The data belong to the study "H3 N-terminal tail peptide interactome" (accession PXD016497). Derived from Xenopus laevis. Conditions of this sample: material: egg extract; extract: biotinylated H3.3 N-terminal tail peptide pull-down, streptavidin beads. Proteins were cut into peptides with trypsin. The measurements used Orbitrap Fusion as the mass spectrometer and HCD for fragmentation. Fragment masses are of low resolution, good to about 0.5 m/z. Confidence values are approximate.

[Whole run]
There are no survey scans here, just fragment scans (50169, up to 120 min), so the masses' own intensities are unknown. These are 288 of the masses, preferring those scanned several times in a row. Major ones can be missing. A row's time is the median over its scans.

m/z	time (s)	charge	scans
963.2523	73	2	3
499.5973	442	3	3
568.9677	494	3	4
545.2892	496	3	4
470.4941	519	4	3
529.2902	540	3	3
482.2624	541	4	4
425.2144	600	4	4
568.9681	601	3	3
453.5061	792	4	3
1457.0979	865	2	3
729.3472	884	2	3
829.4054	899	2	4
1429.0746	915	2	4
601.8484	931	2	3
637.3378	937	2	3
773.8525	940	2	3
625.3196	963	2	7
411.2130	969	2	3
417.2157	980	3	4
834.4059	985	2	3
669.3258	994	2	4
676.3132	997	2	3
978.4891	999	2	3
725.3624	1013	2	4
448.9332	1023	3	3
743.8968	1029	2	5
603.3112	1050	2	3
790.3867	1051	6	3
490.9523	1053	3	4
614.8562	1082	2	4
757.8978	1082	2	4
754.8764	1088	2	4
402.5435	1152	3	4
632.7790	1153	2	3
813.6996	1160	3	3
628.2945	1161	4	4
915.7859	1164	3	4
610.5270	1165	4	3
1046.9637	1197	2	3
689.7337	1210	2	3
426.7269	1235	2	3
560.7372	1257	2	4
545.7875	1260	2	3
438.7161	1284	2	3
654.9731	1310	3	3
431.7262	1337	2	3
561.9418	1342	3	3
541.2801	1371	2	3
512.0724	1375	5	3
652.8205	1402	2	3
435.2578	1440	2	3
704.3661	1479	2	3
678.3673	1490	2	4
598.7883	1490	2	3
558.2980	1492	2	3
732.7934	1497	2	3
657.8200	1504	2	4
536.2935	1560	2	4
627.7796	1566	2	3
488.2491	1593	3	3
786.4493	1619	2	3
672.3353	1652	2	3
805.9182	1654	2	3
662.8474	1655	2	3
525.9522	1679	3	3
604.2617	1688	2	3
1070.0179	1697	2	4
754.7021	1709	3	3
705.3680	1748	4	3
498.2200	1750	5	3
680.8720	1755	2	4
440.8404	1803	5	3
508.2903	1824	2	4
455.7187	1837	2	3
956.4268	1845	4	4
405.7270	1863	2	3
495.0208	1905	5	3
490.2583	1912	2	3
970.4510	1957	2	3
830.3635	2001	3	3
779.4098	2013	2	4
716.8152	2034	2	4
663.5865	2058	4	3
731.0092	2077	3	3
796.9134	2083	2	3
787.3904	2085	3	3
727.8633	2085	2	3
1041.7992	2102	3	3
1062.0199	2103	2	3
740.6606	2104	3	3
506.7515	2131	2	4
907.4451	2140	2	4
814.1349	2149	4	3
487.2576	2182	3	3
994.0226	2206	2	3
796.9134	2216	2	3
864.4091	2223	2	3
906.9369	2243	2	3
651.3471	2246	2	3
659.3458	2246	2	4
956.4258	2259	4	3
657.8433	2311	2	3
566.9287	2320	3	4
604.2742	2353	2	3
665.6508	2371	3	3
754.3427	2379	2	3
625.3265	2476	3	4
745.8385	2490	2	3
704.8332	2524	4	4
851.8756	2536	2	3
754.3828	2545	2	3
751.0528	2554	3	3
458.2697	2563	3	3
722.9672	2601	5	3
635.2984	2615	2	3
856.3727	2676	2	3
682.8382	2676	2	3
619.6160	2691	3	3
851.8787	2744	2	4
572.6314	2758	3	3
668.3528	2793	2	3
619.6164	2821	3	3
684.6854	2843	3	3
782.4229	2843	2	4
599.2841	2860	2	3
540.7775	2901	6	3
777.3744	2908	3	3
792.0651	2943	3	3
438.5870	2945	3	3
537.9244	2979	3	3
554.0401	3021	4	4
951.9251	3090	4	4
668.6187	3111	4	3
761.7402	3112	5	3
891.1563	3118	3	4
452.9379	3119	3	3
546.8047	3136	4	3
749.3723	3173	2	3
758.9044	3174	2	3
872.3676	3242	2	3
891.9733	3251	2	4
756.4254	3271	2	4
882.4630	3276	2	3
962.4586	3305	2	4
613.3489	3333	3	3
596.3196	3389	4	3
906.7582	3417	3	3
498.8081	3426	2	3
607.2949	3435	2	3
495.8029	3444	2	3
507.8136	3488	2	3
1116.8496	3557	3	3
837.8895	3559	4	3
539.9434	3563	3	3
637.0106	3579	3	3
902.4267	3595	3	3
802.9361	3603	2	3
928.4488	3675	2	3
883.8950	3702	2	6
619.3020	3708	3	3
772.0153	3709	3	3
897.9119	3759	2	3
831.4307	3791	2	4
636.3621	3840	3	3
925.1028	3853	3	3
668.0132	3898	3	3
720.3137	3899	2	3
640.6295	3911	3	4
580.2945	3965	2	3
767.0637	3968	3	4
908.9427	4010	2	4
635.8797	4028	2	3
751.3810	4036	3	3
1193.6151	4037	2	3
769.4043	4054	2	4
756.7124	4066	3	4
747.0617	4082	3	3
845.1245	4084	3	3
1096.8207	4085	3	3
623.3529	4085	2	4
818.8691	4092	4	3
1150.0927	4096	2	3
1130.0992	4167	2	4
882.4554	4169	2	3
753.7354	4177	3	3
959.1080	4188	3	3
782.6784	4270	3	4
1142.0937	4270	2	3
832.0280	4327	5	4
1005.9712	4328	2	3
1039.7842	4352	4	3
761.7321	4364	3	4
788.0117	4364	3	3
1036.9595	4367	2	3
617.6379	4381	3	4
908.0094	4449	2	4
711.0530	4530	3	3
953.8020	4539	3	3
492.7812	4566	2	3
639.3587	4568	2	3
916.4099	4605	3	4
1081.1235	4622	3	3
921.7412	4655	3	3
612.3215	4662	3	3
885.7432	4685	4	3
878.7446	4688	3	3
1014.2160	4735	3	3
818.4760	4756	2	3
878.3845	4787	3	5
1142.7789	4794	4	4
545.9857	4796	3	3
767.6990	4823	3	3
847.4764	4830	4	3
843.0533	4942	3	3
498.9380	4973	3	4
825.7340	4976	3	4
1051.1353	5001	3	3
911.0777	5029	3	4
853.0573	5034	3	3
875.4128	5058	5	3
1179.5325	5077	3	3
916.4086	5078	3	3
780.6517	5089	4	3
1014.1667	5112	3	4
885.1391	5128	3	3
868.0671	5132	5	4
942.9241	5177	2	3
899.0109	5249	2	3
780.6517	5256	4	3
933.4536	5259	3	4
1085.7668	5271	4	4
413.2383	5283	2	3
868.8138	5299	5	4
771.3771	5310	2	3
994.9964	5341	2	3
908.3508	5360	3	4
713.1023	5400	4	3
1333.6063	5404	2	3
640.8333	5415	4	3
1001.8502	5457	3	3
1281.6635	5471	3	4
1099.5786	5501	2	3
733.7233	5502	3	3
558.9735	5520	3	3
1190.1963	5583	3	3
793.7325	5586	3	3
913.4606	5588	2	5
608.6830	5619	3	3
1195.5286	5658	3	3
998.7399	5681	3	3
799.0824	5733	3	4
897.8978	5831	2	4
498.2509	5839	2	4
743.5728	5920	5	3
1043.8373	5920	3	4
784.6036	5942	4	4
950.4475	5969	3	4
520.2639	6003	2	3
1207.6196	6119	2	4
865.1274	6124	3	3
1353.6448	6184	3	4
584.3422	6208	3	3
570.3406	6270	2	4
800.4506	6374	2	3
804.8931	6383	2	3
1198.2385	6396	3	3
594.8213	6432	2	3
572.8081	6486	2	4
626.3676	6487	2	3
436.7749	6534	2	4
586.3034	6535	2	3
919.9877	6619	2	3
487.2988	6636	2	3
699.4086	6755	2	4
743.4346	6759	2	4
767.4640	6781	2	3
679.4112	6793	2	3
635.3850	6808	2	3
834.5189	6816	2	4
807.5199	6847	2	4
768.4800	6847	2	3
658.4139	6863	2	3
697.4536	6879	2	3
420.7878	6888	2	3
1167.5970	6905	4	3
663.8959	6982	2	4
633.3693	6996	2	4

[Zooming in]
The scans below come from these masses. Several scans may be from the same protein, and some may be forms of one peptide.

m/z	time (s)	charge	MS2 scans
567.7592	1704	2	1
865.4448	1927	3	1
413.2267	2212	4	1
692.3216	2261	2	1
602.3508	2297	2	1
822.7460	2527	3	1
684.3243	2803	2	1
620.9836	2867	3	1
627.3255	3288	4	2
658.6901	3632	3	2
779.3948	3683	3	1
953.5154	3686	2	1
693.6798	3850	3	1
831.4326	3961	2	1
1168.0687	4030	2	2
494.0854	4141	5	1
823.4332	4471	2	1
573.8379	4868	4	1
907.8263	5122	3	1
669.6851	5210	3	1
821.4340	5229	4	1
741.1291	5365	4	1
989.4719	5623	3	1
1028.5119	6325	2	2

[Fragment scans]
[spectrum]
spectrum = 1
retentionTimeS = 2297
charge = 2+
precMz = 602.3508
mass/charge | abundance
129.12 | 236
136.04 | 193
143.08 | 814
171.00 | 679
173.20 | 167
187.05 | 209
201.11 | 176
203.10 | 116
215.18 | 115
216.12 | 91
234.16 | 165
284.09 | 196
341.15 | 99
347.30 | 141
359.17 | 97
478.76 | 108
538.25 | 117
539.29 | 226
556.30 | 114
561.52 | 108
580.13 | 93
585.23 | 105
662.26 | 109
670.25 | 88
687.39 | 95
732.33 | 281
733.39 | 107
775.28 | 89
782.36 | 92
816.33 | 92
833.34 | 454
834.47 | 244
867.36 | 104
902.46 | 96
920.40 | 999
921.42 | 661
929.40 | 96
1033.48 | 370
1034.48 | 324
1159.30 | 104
Fragment ions:
  234.16 y2
  347.30 y3
  732.33 y7
  833.34 y8
  920.40 y9
  1033.48 y10
  171.00 b2
  284.09 b3
  816.33 y8-17
  902.46 y9-18
  143.08 a2
  733.39 y7 13C
  834.47 y8 13C
  921.42 y9 13C
Best match: AVISTGNTLLSK
Estimated confidence: 0.99
From: Nuclear factor 7, ovary (Q91431)

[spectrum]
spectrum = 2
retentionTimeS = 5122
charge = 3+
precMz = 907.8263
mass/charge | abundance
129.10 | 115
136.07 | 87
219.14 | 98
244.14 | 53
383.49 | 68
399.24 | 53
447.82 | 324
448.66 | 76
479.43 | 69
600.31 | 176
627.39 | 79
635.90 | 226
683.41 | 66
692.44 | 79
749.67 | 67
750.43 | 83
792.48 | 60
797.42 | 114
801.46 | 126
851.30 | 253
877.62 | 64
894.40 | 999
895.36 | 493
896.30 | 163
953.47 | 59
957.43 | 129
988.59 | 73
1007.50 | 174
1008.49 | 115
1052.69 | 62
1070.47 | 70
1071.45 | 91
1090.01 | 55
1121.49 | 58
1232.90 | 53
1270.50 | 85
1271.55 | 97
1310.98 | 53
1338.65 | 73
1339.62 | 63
Fragment ions:
  797.42 y7
  894.40 y8
  447.82 y8^2
  1007.50 y9
  1338.65 y12
  1232.90 y24^2
  957.43 b10
  479.43 b10^2
  1070.47 b11
  600.31 b12^2
  1270.50 b13
  635.90 b13^2
  692.44 b14^2
  749.67 b15^2
  801.46 b16^2
  129.10 y1-18
  792.48 b16-18^2
  895.36 y8 13C
  1008.49 y9 13C
  1339.62 y12 13C
Best match: KEGNASGVTLLEALDCIIPPQRPTAK
Estimated confidence: 0.90
From: Elongation factor 1-alpha, oocyte form (eef1ao, P17507)

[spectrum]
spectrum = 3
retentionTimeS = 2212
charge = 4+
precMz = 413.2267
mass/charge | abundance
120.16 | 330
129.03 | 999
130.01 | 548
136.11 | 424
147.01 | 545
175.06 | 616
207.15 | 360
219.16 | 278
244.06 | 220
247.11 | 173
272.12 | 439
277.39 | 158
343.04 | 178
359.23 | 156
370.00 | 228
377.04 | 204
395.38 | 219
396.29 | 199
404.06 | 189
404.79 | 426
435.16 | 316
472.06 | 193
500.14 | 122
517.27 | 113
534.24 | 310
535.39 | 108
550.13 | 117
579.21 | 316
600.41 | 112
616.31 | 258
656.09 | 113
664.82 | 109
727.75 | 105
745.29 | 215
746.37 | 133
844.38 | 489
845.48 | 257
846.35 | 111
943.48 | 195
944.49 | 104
Fragment ions:
  147.01 y1
  244.06 y4^2
  616.31 y5
  745.29 y6
  844.38 y7
  943.48 y8
  664.82 y12^2
  175.06 b2
  579.21 b6
  404.06 b8^2
  129.03 y1-18
  120.16 imm(F)
  746.37 y6 13C
  845.48 y7 13C
  944.49 y8 13C
Best match: SSFAADKVVEEIRAK
Estimated confidence: 0.99
From: Peroxisomal multifunctional enzyme type 2 (hsd17b4.L, Q6GMC3)

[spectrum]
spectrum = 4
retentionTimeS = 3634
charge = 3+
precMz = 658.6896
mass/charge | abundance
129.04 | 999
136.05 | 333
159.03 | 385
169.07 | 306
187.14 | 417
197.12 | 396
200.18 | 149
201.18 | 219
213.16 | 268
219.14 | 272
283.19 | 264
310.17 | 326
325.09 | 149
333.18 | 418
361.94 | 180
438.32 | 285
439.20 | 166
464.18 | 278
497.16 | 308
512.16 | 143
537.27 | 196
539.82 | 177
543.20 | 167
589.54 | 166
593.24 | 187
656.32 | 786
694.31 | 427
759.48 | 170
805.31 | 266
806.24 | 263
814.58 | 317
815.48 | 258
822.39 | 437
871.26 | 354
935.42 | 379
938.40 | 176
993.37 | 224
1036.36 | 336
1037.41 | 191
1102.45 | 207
Fragment ions:
  333.18 y2
  464.18 y3
  593.24 y4
  694.31 y5
  822.39 y6
  935.42 y7
  1036.36 y8
  814.58 y14^2
  219.14 b2
  543.20 b5
  656.32 b6
  938.40 b9
  129.04 y1-18
  805.31 y6-17 or y14-18^2
  159.03 imm(W)
  1037.41 y8 13C
Best match: FAKPVLPGQTLQTEMWK
Estimated confidence: 0.99
From: Peroxisomal multifunctional enzyme type 2 (hsd17b4.L, Q6GMC3)

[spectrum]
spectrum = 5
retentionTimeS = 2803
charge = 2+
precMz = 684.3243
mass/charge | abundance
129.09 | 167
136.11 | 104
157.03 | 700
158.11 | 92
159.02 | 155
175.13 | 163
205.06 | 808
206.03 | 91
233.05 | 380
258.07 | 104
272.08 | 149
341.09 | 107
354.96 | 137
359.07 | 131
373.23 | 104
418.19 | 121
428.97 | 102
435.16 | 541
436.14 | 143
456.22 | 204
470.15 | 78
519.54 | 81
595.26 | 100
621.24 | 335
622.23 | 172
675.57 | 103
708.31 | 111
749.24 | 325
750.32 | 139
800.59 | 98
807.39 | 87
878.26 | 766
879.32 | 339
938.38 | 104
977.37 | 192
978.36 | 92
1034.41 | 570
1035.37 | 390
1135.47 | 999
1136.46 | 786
Fragment ions:
  175.13 y1
  435.16 y3
  621.24 y4
  749.24 y5
  878.26 y6
  977.37 y7
  1034.41 y8
  1135.47 y9
  233.05 b2
  157.03 y1-18
  418.19 y3-17
  205.06 a2
  675.57 parent-18^2
  136.11 imm(Y)
  159.02 imm(W)
  436.14 y3 13C
  622.23 y4 13C
  750.32 y5 13C
  879.32 y6 13C
  978.36 y7 13C
  1035.37 y8 13C
  1136.46 y9 13C
Best match: TMTGVEQWPYR
Estimated confidence: 0.99
From: T-complex protein 1 subunit gamma (cct3, P50143)

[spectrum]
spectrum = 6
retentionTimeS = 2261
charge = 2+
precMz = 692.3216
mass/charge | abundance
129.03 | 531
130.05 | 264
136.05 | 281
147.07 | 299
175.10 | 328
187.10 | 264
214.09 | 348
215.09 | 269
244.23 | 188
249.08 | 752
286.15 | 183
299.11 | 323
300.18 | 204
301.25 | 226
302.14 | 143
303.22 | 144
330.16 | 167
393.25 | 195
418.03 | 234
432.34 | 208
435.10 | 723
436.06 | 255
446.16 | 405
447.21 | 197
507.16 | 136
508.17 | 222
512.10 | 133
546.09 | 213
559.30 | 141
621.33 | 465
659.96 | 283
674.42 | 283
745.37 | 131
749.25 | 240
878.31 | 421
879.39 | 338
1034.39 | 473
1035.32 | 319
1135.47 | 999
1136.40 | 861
Relative to scan 5, the neutral mass is about 15.99 Da heavier. The peaks in common include that scan's y1, y3, y4, y5, y6, y8 and y9. Moved by the same mass: scan 5's b2 to 249.08.
Fragment ions:
  175.10 y1
  435.10 y3
  621.33 y4
  749.25 y5
  878.31 y6
  1034.39 y8
  1135.47 y9
  249.08 b2
  418.03 y3-17
  559.30 y9-18^2
  136.05 imm(Y)
  436.06 y3 13C
  1035.32 y8 13C
  1136.40 y9 13C
Best match: TM[Oxidation]TGVEQWPYR
Estimated confidence: 0.99
From: T-complex protein 1 subunit gamma (cct3, P50143)

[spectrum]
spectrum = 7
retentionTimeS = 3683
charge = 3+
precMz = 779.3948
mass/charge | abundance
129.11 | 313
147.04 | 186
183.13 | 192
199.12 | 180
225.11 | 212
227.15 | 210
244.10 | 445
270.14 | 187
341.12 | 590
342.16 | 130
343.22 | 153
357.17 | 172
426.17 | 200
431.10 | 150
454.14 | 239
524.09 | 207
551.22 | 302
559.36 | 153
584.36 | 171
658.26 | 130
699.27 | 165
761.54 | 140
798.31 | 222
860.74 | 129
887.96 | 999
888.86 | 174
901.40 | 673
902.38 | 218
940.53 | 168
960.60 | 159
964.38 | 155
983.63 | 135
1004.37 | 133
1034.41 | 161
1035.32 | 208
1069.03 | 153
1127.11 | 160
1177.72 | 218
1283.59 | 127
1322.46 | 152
Fragment ions:
  147.04 y1
  244.10 y2
  343.22 y3
  584.36 y5
  699.27 y6
  798.31 y7
  901.40 y8
  1035.32 b9
  1322.46 b12
  129.11 y1-18
  454.14 y4-17
  1283.59 y12-18
  270.14 b3-18
  658.26 b6-18
  357.17 a4
  902.38 y8 13C
Best match: VSTPYKEETTDAICVDIQVPK
Estimated confidence: 0.90
From: LOC733268 protein (LOC733268, Q4V7H4)

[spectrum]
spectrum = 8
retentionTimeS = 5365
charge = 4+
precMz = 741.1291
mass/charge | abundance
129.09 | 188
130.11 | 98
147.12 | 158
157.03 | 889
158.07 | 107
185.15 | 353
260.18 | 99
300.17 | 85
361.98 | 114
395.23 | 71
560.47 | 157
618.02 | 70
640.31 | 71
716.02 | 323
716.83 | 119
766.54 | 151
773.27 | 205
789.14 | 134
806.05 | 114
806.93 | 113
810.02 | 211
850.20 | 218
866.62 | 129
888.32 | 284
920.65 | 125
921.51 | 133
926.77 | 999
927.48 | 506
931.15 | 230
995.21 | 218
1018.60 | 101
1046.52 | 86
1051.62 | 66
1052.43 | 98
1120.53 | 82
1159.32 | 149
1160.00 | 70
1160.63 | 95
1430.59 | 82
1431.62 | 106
Fragment ions:
  147.12 y1
  260.18 y2
  395.23 y6^2
  1018.60 y8
  560.47 y9^2
  618.02 y10^2
  810.02 y14^2
  866.62 y15^2
  931.15 y16^2
  995.21 y17^2
  1051.62 y18^2
  1159.32 y20^2
  773.27 y20^3
  850.20 y22^3
  888.32 y23^3
  926.77 y24^3
  185.15 b2
  300.17 b3
  716.02 b13^2
  129.09 y1-18
  157.03 a2
  766.54 b14^2 or y13^2
  1430.59 y12 or b13
Best match: ALDDMVNTLKEISTPVDTNDRELMLK
Estimated confidence: 0.99
From: T-complex protein 1 subunit gamma (cct3, P50143)

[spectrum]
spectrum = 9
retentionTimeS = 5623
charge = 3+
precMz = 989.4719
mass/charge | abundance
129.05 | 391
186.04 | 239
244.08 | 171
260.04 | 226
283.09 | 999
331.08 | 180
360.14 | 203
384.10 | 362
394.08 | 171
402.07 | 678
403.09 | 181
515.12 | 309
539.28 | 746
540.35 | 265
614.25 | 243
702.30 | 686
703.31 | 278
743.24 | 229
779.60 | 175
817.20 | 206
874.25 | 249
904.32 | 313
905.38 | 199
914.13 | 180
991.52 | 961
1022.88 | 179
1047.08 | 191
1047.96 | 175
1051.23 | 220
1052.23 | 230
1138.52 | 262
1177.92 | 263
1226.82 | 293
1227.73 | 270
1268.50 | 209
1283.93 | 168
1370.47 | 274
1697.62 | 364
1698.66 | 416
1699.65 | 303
Fragment ions:
  539.28 y5
  702.30 y6
  817.20 y7
  904.32 y8
  1051.23 y9
  1138.52 y10
  1697.62 y15
  1047.08 y19^2
  1226.82 y22^2
  260.04 b3
  331.08 b4
  402.07 b5
  515.12 b6
  614.25 b7
  743.24 b8
  874.25 b9
  384.10 b5-18
  1022.88 b20-18^2
  403.09 b5 13C
  540.35 y5 13C
  703.31 y6 13C
  905.38 y8 13C
  1698.66 y15 13C
Best match: SGDAAIVEMIPGKPMCVESFSDYPPLGR
Estimated confidence: 0.99
From: Elongation factor 1-alpha, oocyte form (eef1ao, P17507)

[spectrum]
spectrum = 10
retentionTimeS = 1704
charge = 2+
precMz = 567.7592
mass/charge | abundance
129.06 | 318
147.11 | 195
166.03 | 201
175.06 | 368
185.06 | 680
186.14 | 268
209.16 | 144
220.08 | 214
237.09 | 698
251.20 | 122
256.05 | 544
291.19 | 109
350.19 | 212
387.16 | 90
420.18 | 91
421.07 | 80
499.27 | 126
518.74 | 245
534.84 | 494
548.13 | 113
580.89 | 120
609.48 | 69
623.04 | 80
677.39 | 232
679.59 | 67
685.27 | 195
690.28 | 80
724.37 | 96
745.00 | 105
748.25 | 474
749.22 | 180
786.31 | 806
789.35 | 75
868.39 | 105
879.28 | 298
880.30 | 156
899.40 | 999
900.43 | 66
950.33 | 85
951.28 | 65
Fragment ions:
  147.11 y1
  291.19 y3
  420.18 y4
  548.13 y5
  677.39 y6
  748.25 y7
  879.28 y8
  950.33 y9
  185.06 b2
  256.05 b3
  387.16 b4
  129.06 y1-18
  749.22 y7 13C
  880.30 y8 13C
  951.28 y9 13C
Best match: [Acetyl]-AAAMAEQEGSK
Estimated confidence: 0.99
From: Golgi to ER traffic protein 4 homolog A (get4-a, Q6NRL4) (or a close relative)

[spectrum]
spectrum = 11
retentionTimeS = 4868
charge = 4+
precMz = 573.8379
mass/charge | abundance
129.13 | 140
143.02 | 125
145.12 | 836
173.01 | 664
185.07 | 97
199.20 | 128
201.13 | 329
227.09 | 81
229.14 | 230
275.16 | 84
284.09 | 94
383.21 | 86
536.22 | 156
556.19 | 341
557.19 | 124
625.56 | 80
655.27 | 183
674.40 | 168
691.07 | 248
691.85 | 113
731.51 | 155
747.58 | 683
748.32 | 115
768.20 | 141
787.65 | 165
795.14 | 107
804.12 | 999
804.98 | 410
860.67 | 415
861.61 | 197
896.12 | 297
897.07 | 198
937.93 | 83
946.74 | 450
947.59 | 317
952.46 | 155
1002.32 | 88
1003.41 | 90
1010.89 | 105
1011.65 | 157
Fragment ions:
  275.16 y2
  556.19 y5
  655.27 y6
  768.20 y7
  691.07 y12^2
  747.58 y13^2
  804.12 y14^2
  860.67 y15^2
  896.12 y16^2
  946.74 y17^2
  1010.89 y18^2
  674.40 y18^3
  173.01 b2
  201.13 b4^2
  383.21 b4-18
  145.12 a2
  557.19 y5 13C
Best match: TAVETAILLLRIDDIVSGHKK
Estimated confidence: 0.99
From: T-complex protein 1 subunit gamma (cct3, P50143)

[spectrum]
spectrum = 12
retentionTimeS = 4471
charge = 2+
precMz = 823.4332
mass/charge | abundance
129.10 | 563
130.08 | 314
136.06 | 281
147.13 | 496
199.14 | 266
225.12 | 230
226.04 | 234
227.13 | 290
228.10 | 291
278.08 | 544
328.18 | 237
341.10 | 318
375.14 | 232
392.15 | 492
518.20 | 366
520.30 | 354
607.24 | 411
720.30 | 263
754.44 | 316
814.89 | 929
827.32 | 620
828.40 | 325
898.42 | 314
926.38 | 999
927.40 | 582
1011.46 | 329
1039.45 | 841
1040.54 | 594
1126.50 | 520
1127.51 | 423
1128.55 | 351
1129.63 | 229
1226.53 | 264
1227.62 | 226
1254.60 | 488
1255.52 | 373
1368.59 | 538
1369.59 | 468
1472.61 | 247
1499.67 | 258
Fragment ions:
  147.13 y1
  278.08 y2
  392.15 y3
  607.24 y5
  720.30 y6
  1128.55 y10
  1472.61 y13
  518.20 b4
  827.32 b7
  926.38 b8
  1039.45 b9
  1126.50 b10
  1254.60 b11
  1368.59 b12
  1499.67 b13
  129.10 y1-18
  375.14 y3-17
  1226.53 a11
  520.30 y4 or b9^2
  828.40 b7 13C
  927.40 b8 13C
  1040.54 b9 13C
  1127.51 b10 13C
  1129.63 y10 13C
  1255.52 b11 13C
  1369.59 b12 13C
Best match: [Acetyl]-MMGRPVLVLSQNMK
Estimated confidence: 0.99
From: T-complex protein 1 subunit gamma (cct3, P50143)

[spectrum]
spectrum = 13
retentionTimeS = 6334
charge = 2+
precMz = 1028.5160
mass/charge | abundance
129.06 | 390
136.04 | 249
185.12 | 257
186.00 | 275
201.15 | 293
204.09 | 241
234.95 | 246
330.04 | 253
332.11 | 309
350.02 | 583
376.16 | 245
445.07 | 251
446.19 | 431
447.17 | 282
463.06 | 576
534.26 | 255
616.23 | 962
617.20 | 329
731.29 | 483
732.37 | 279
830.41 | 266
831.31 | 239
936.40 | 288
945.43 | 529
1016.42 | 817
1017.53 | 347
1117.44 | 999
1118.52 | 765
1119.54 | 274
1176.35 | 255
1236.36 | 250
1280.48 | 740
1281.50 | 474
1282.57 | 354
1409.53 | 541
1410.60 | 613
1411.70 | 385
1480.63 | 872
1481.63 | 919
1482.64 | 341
Fragment ions:
  446.19 y4
  616.23 y6
  731.29 y7
  830.41 y8
  945.43 y9
  1016.42 y10
  1117.44 y11
  1280.48 y12
  1409.53 y13
  1480.63 y14
  201.15 b2
  463.06 b4
  330.04 b3-18
  445.07 b4-18
  136.04 imm(Y)
  617.20 y6 13C
  732.37 y7 13C
  1017.53 y10 13C
  1118.52 y11 13C
  1281.50 y12 13C
  1481.63 y14 13C
Best match: ISFDLAEYTADVDGLGTLR
Estimated confidence: 0.99
From: GDP-mannose 4,6 dehydratase (gmds.S, Q6GPT8)

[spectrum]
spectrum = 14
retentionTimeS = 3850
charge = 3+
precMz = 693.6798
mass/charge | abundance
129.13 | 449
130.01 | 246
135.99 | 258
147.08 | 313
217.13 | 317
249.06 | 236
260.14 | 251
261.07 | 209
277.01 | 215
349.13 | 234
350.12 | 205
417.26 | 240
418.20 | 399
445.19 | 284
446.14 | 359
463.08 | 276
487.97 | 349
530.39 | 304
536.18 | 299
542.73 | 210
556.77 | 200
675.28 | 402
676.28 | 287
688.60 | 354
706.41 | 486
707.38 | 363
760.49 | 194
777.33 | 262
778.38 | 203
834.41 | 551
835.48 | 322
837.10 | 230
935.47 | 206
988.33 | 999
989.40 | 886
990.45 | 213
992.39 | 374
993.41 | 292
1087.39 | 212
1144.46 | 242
Fragment ions:
  147.08 y1
  260.14 y2
  536.18 y4
  706.41 y6
  777.33 y7
  834.41 y8
  935.47 y9
  992.39 y10
  217.13 b2
  988.33 b8
  1087.39 b9
  1144.46 b10
  129.13 y1-18
  760.49 y7-17
  837.10 b16-18^2
  835.48 y8 13C
  993.41 y10 13C
Best match: TDELREEDVGTGAGLFEIK
Estimated confidence: 0.99
From: T-complex protein 1 subunit gamma (cct3, P50143)

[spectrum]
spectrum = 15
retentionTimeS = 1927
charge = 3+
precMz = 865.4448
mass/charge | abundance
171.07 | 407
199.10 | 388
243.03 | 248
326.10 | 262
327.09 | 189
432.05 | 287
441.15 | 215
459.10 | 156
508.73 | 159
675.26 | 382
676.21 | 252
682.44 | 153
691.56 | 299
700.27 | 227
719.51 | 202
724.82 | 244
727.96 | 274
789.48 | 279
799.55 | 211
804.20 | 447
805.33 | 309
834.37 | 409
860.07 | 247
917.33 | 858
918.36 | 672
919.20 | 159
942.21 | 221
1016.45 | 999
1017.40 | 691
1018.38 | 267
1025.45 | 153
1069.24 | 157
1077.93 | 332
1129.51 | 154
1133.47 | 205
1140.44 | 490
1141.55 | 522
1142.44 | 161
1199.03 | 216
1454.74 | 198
Fragment ions:
  432.05 y3
  675.26 y5
  804.20 y6
  917.33 y7
  459.10 y7^2
  1016.45 y8
  508.73 y8^2
  1129.51 y9
  1454.74 y12
  727.96 y12^2
  1077.93 y19^2
  1141.55 y20^2
  1199.03 y21^2
  799.55 y21^3
  199.10 b2
  441.15 b4
  1025.45 b10
  1140.44 b11
  171.07 a2
  724.82 b14-17^2 or b14-18^2
  1017.40 y8 13C
Best match: VVNQGNGKDLDPNNIVLEQDERK
Estimated confidence: 0.99
From: Zinc finger CCHC domain-containing protein 17 (zcchc17.L, A0A1L8HE75)

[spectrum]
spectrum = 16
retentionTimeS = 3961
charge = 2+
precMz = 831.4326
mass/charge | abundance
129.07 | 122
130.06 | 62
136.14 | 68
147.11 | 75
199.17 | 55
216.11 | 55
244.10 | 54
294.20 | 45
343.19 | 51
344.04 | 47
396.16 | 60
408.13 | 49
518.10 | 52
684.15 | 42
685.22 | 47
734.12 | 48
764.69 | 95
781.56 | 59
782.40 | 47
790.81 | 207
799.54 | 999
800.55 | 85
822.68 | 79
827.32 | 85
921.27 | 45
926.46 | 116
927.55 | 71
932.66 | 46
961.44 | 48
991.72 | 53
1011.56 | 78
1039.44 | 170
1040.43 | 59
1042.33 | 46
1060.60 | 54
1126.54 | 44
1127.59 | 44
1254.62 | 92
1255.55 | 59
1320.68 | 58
Against scan 12, this peptide measures about 16.00 Da heavier. The peaks in common include scan 12's b7, b8, b9, b11 and y1. Shifted by that mass: that scan's y2 to 294.20, y3 to 408.13.
Fragment ions:
  147.11 y1
  294.20 y2
  408.13 y3
  827.32 b7
  926.46 b8
  1039.44 b9
  1254.62 b11
  129.07 y1-18
  1127.59 y10-17
  1011.56 a9
  927.55 b8 13C
  1040.43 b9 13C
  1255.55 b11 13C
Best match: [Acetyl]-MMGRPVLVLSQNM[Oxidation]K
Estimated confidence: 0.99
From: T-complex protein 1 subunit gamma (cct3, P50143)

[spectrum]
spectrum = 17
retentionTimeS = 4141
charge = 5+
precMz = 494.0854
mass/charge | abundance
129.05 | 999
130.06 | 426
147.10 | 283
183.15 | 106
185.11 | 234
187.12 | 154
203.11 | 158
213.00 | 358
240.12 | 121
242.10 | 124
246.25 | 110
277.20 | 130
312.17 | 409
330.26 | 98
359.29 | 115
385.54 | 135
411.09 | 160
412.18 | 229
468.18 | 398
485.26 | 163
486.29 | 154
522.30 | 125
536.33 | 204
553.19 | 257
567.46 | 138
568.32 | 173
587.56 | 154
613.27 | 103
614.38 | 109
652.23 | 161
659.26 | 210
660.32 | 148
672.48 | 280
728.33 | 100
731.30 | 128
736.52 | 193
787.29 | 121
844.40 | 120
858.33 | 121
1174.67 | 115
Fragment ions:
  147.10 y1
  246.25 y2
  359.29 y3
  522.30 y4
  659.26 y5
  330.26 y5^2
  787.29 y6
  858.33 y7
  672.48 y12^2
  736.52 y13^2
  242.10 b2
  553.19 b5
  277.20 b5^2
  652.23 b6
  129.05 y1-18
Best match: LKPDVVITEKGISDLAQHYLVK
Estimated confidence: 0.99
From: T-complex protein 1 subunit gamma (cct3, P50143)

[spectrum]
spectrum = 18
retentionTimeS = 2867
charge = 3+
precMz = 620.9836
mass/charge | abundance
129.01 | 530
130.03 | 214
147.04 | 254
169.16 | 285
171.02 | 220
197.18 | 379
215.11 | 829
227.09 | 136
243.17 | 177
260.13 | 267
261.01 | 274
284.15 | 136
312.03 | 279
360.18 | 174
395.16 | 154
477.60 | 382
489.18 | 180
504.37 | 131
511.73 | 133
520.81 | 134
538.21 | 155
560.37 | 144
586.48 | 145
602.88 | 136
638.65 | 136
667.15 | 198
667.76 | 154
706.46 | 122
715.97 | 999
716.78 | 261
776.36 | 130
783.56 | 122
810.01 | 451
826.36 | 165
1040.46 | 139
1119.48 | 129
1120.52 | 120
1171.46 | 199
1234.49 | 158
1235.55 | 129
Compared with scan 8, the neutral mass is about 1100.56 Da lighter. The peaks in common include that scan's y1, y2, y6^2, y9^2 and y14^2.
Fragment ions:
  147.04 y1
  260.13 y2
  504.37 y4
  395.16 y6^2
  1119.48 y9
  560.37 y9^2
  1234.49 y10
  667.15 y11^2
  715.97 y12^2
  477.60 y12^3
  810.01 y14^2
  243.17 b2
  129.01 y1-18
  312.03 b3-18
  215.11 a2
  1235.55 y10 13C
Best match: EISTPVDTNDRELMLK
Estimated confidence: 0.99
From: T-complex protein 1 subunit gamma (cct3, P50143)

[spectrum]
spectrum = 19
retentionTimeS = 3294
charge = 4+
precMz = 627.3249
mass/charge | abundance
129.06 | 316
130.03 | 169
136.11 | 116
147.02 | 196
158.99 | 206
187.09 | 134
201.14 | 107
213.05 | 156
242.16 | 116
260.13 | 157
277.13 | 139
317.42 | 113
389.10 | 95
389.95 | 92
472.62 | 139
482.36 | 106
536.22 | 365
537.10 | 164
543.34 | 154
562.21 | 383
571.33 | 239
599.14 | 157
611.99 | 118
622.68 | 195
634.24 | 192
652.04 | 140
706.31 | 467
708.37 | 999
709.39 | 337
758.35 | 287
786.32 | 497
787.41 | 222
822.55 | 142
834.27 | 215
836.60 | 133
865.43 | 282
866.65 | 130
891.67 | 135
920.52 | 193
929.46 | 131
Against scan 14, this peptide measures about 427.25 Da heavier. The peaks in common include that scan's y1, y2, y4, y6 and y8.
Fragment ions:
  147.02 y1
  260.13 y2
  536.22 y4
  706.31 y6
  834.27 y8
  708.37 b12^2
  758.35 b13^2
  786.32 b14^2
  865.43 b16^2
  929.46 b18^2
  129.06 y1-18
  242.16 y2-18
  920.52 b18-18^2
  389.10 y3 or y7^2
  537.10 y4 13C
Best match: IASRTDELREEDVGTGAGLFEIK
Estimated confidence: 0.99
From: T-complex protein 1 subunit gamma (cct3, P50143)

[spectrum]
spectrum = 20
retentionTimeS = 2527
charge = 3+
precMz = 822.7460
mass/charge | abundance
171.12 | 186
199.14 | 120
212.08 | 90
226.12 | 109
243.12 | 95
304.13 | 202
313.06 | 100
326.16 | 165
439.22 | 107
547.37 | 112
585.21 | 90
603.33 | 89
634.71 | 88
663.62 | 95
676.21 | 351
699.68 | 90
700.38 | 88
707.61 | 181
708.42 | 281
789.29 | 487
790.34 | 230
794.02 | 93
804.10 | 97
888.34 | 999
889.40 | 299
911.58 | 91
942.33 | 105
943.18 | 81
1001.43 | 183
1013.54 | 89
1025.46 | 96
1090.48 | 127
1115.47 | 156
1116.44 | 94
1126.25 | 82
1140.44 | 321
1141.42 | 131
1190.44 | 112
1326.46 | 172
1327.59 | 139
Relative to scan 15, the neutral mass is about 128.10 Da lighter. Recurring here: scan 15's b2, b10 and b11. Shifted by that mass: scan 15's b4 to 313.06 (b3 here), y3 to 304.13 (y2 here), y6 to 676.21 (y5 here), y7 to 789.29 (y6 here), y8 to 888.34 (y7 here).
Fragment ions:
  304.13 y2
  676.21 y5
  789.29 y6
  888.34 y7
  1001.43 y8
  1115.47 y9
  1326.46 y11
  663.62 y11^2
  1013.54 y18^2
  199.14 b2
  313.06 b3
  1025.46 b10
  1140.44 b11
  171.12 a2
  790.34 y6 13C
  889.40 y7 13C
  1116.44 y9 13C
  1141.42 b11 13C
  1327.59 y11 13C
Best match: VVNQGNGKDLDPNNIVLEQDER
Estimated confidence: 0.99
From: Zinc finger CCHC domain-containing protein 17 (zcchc17.L, A0A1L8HE75)

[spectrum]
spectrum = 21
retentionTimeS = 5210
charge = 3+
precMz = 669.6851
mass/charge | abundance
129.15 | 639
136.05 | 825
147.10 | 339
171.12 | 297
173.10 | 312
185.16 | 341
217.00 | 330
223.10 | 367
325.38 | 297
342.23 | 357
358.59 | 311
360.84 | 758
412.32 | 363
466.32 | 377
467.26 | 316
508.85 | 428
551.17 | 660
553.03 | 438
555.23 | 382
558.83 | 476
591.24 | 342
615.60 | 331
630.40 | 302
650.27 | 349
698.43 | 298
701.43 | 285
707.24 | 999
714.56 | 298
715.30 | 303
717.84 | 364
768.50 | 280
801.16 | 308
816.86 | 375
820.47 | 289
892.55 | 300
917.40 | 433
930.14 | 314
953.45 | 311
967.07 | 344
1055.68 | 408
Fragment ions:
  551.17 y5
  650.27 y6
  325.38 y6^2
  707.24 y7
  820.47 y8
  615.60 y17^3
  630.40 b5
  953.45 b8
  558.83 b9^2
  917.40 b17^2
  223.10 a2
  136.05 imm(Y)
Best match: YSHLEPILYALGVGMSTR
Estimated confidence: 0.90
From: Peroxisomal multifunctional enzyme type 2 (hsd17b4.L, Q6GMC3)

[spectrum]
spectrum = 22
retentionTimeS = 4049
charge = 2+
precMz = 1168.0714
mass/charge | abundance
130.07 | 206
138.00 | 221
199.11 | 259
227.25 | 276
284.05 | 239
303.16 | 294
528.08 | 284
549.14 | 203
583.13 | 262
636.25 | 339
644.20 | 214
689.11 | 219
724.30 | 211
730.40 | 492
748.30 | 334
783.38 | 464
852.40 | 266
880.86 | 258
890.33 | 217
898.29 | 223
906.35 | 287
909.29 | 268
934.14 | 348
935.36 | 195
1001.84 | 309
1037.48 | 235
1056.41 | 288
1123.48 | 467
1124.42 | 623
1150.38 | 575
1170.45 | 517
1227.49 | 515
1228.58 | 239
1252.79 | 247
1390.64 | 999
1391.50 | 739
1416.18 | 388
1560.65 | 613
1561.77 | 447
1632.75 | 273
Fragment ions:
  724.30 y7
  852.40 y8
  909.29 y9
  1056.41 y10
  1170.45 y11
  1227.49 y12
  1390.64 y13
  1560.65 y15
  227.25 b2
  130.07 y1-17
  636.25 y6-17
  528.08 b5-18
  199.11 a2
  1228.58 y12 13C
  1391.50 y13 13C
  1561.77 y15 13C
Best match: IIMTSSAAGIYGNFGQANYSAAK
Estimated confidence: 0.90
From: Peroxisomal multifunctional enzyme type 2 (hsd17b4.L, Q6GMC3)

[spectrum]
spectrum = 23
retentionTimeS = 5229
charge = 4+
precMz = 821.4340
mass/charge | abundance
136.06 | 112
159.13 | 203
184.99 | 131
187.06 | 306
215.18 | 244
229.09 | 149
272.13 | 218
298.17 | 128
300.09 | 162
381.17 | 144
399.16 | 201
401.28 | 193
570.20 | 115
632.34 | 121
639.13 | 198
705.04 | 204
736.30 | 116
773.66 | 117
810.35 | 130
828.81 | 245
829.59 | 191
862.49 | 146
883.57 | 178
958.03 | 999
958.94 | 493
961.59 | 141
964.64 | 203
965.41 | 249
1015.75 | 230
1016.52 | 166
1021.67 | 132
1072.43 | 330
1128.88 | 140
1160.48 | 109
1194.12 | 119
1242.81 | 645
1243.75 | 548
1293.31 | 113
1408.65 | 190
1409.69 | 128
Fragment ions:
  632.34 y6
  1408.65 y13
  705.04 y13^2
  958.03 y18^2
  639.13 y18^3
  1015.75 y19^2
  1072.43 y20^2
  1128.88 y21^2
  1194.12 y22^2
  1242.81 y23^2
  828.81 y23^3
  1293.31 y24^2
  862.49 y24^3
  961.59 y27^3
  187.06 b2
  300.09 b3
  401.28 b4
  159.13 a2
  272.13 a3
  1409.69 y13 13C
Best match: SVITPSLTPMLLDPNSAHPNLHLSDGLTSVR
Estimated confidence: 0.90
From: Nuclear factor 7, ovary (Q91431)

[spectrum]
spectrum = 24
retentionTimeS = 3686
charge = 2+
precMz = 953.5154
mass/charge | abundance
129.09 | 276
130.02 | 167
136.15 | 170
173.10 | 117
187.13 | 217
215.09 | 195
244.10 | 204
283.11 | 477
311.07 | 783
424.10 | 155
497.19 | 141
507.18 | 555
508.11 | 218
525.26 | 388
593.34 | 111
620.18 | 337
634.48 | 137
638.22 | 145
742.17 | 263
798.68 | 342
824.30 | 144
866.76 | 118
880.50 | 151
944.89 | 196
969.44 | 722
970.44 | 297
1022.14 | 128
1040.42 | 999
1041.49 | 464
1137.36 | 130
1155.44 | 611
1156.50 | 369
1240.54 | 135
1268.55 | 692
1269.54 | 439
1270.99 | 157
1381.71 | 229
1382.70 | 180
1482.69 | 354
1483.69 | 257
Fragment ions:
  969.44 y8
  1040.42 y9
  1155.44 y10
  1268.55 y11
  1381.71 y12
  1482.69 y13
  798.68 y14^2
  311.07 b2
  424.10 b3
  525.26 b4
  638.22 b5
  129.09 y1-18
  507.18 b4-18
  620.18 b5-18
  283.11 a2
  497.19 a4
  136.15 imm(Y)
  508.11 b4-18 13C
  970.44 y8 13C
  1041.49 y9 13C
  1156.50 y10 13C
  1269.54 y11 13C
  1382.70 y12 13C
  1483.69 y13 13C
Best match: FYITIIDAPGHRDFIK
Estimated confidence: 0.99
From: Elongation factor 1-alpha, oocyte form (eef1ao, P17507)

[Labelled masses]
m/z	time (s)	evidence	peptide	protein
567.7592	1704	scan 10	[Acetyl]-AAAMAEQEGSK	get4-a (or a close relative)
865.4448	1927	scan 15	VVNQGNGKDLDPNNIVLEQDERK	zcchc17.L
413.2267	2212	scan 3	SSFAADKVVEEIRAK	hsd17b4.L
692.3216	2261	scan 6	TM[Oxidation]TGVEQWPYR	cct3
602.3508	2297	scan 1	AVISTGNTLLSK	Nuclear factor 7, ovary (Q91431)
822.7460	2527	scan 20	VVNQGNGKDLDPNNIVLEQDER	zcchc17.L
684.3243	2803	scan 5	TMTGVEQWPYR	cct3
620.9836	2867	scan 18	EISTPVDTNDRELMLK	cct3
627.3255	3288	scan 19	IASRTDELREEDVGTGAGLFEIK	cct3
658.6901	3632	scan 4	FAKPVLPGQTLQTEMWK	hsd17b4.L
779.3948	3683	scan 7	VSTPYKEETTDAICVDIQVPK	LOC733268 protein (Q4V7H4)
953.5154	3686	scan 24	FYITIIDAPGHRDFIK	eef1ao
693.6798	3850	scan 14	TDELREEDVGTGAGLFEIK	cct3
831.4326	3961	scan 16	[Acetyl]-MMGRPVLVLSQNM[Oxidation]K	cct3
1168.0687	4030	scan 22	IIMTSSAAGIYGNFGQANYSAAK	hsd17b4.L
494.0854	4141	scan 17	LKPDVVITEKGISDLAQHYLVK	cct3
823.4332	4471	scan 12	[Acetyl]-MMGRPVLVLSQNMK	cct3
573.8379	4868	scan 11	TAVETAILLLRIDDIVSGHKK	cct3
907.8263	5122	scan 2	KEGNASGVTLLEALDCIIPPQRPTAK	eef1ao
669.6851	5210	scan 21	YSHLEPILYALGVGMSTR	hsd17b4.L
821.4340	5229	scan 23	SVITPSLTPMLLDPNSAHPNLHLSDGLTSVR	Nuclear factor 7, ovary (Q91431)
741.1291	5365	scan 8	ALDDMVNTLKEISTPVDTNDRELMLK	cct3
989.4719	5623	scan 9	SGDAAIVEMIPGKPMCVESFSDYPPLGR	eef1ao
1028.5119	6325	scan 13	ISFDLAEYTADVDGLGTLR	gmds.S

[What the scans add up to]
- Scans 1 and 23: 2 peptides of Nuclear factor 7, ovary (Q91431). These scans cover residues 394-405 and 426-456 of its 610 residues.
- Scans 2, 9 and 24: 3 peptides of Elongation factor 1-alpha, oocyte form (eef1ao, P17507). These scans cover residues 85-100, 219-244 and 396-423 of its 461 residues.
- Scans 3, 4, 21 and 22: 4 peptides of Peroxisomal multifunctional enzyme type 2 (hsd17b4.L, Q6GMC3). These scans cover residues 52-66, 147-169, 342-359 and 566-582 of its 741 residues.
- Scans 5, 6, 8, 11, 12, 14, 16, 17, 18 and 19: 8 peptides of T-complex protein 1 subunit gamma (cct3, P50143). These scans cover residues 1-14, 128-153, 284-305, 330-352, 427-437 and 507-527 of its 547 residues.
- Scans 15 and 20: 2 peptides of Zinc finger CCHC domain-containing protein 17 (zcchc17.L, A0A1L8HE75). These scans cover residues 81-103 of its 237 residues.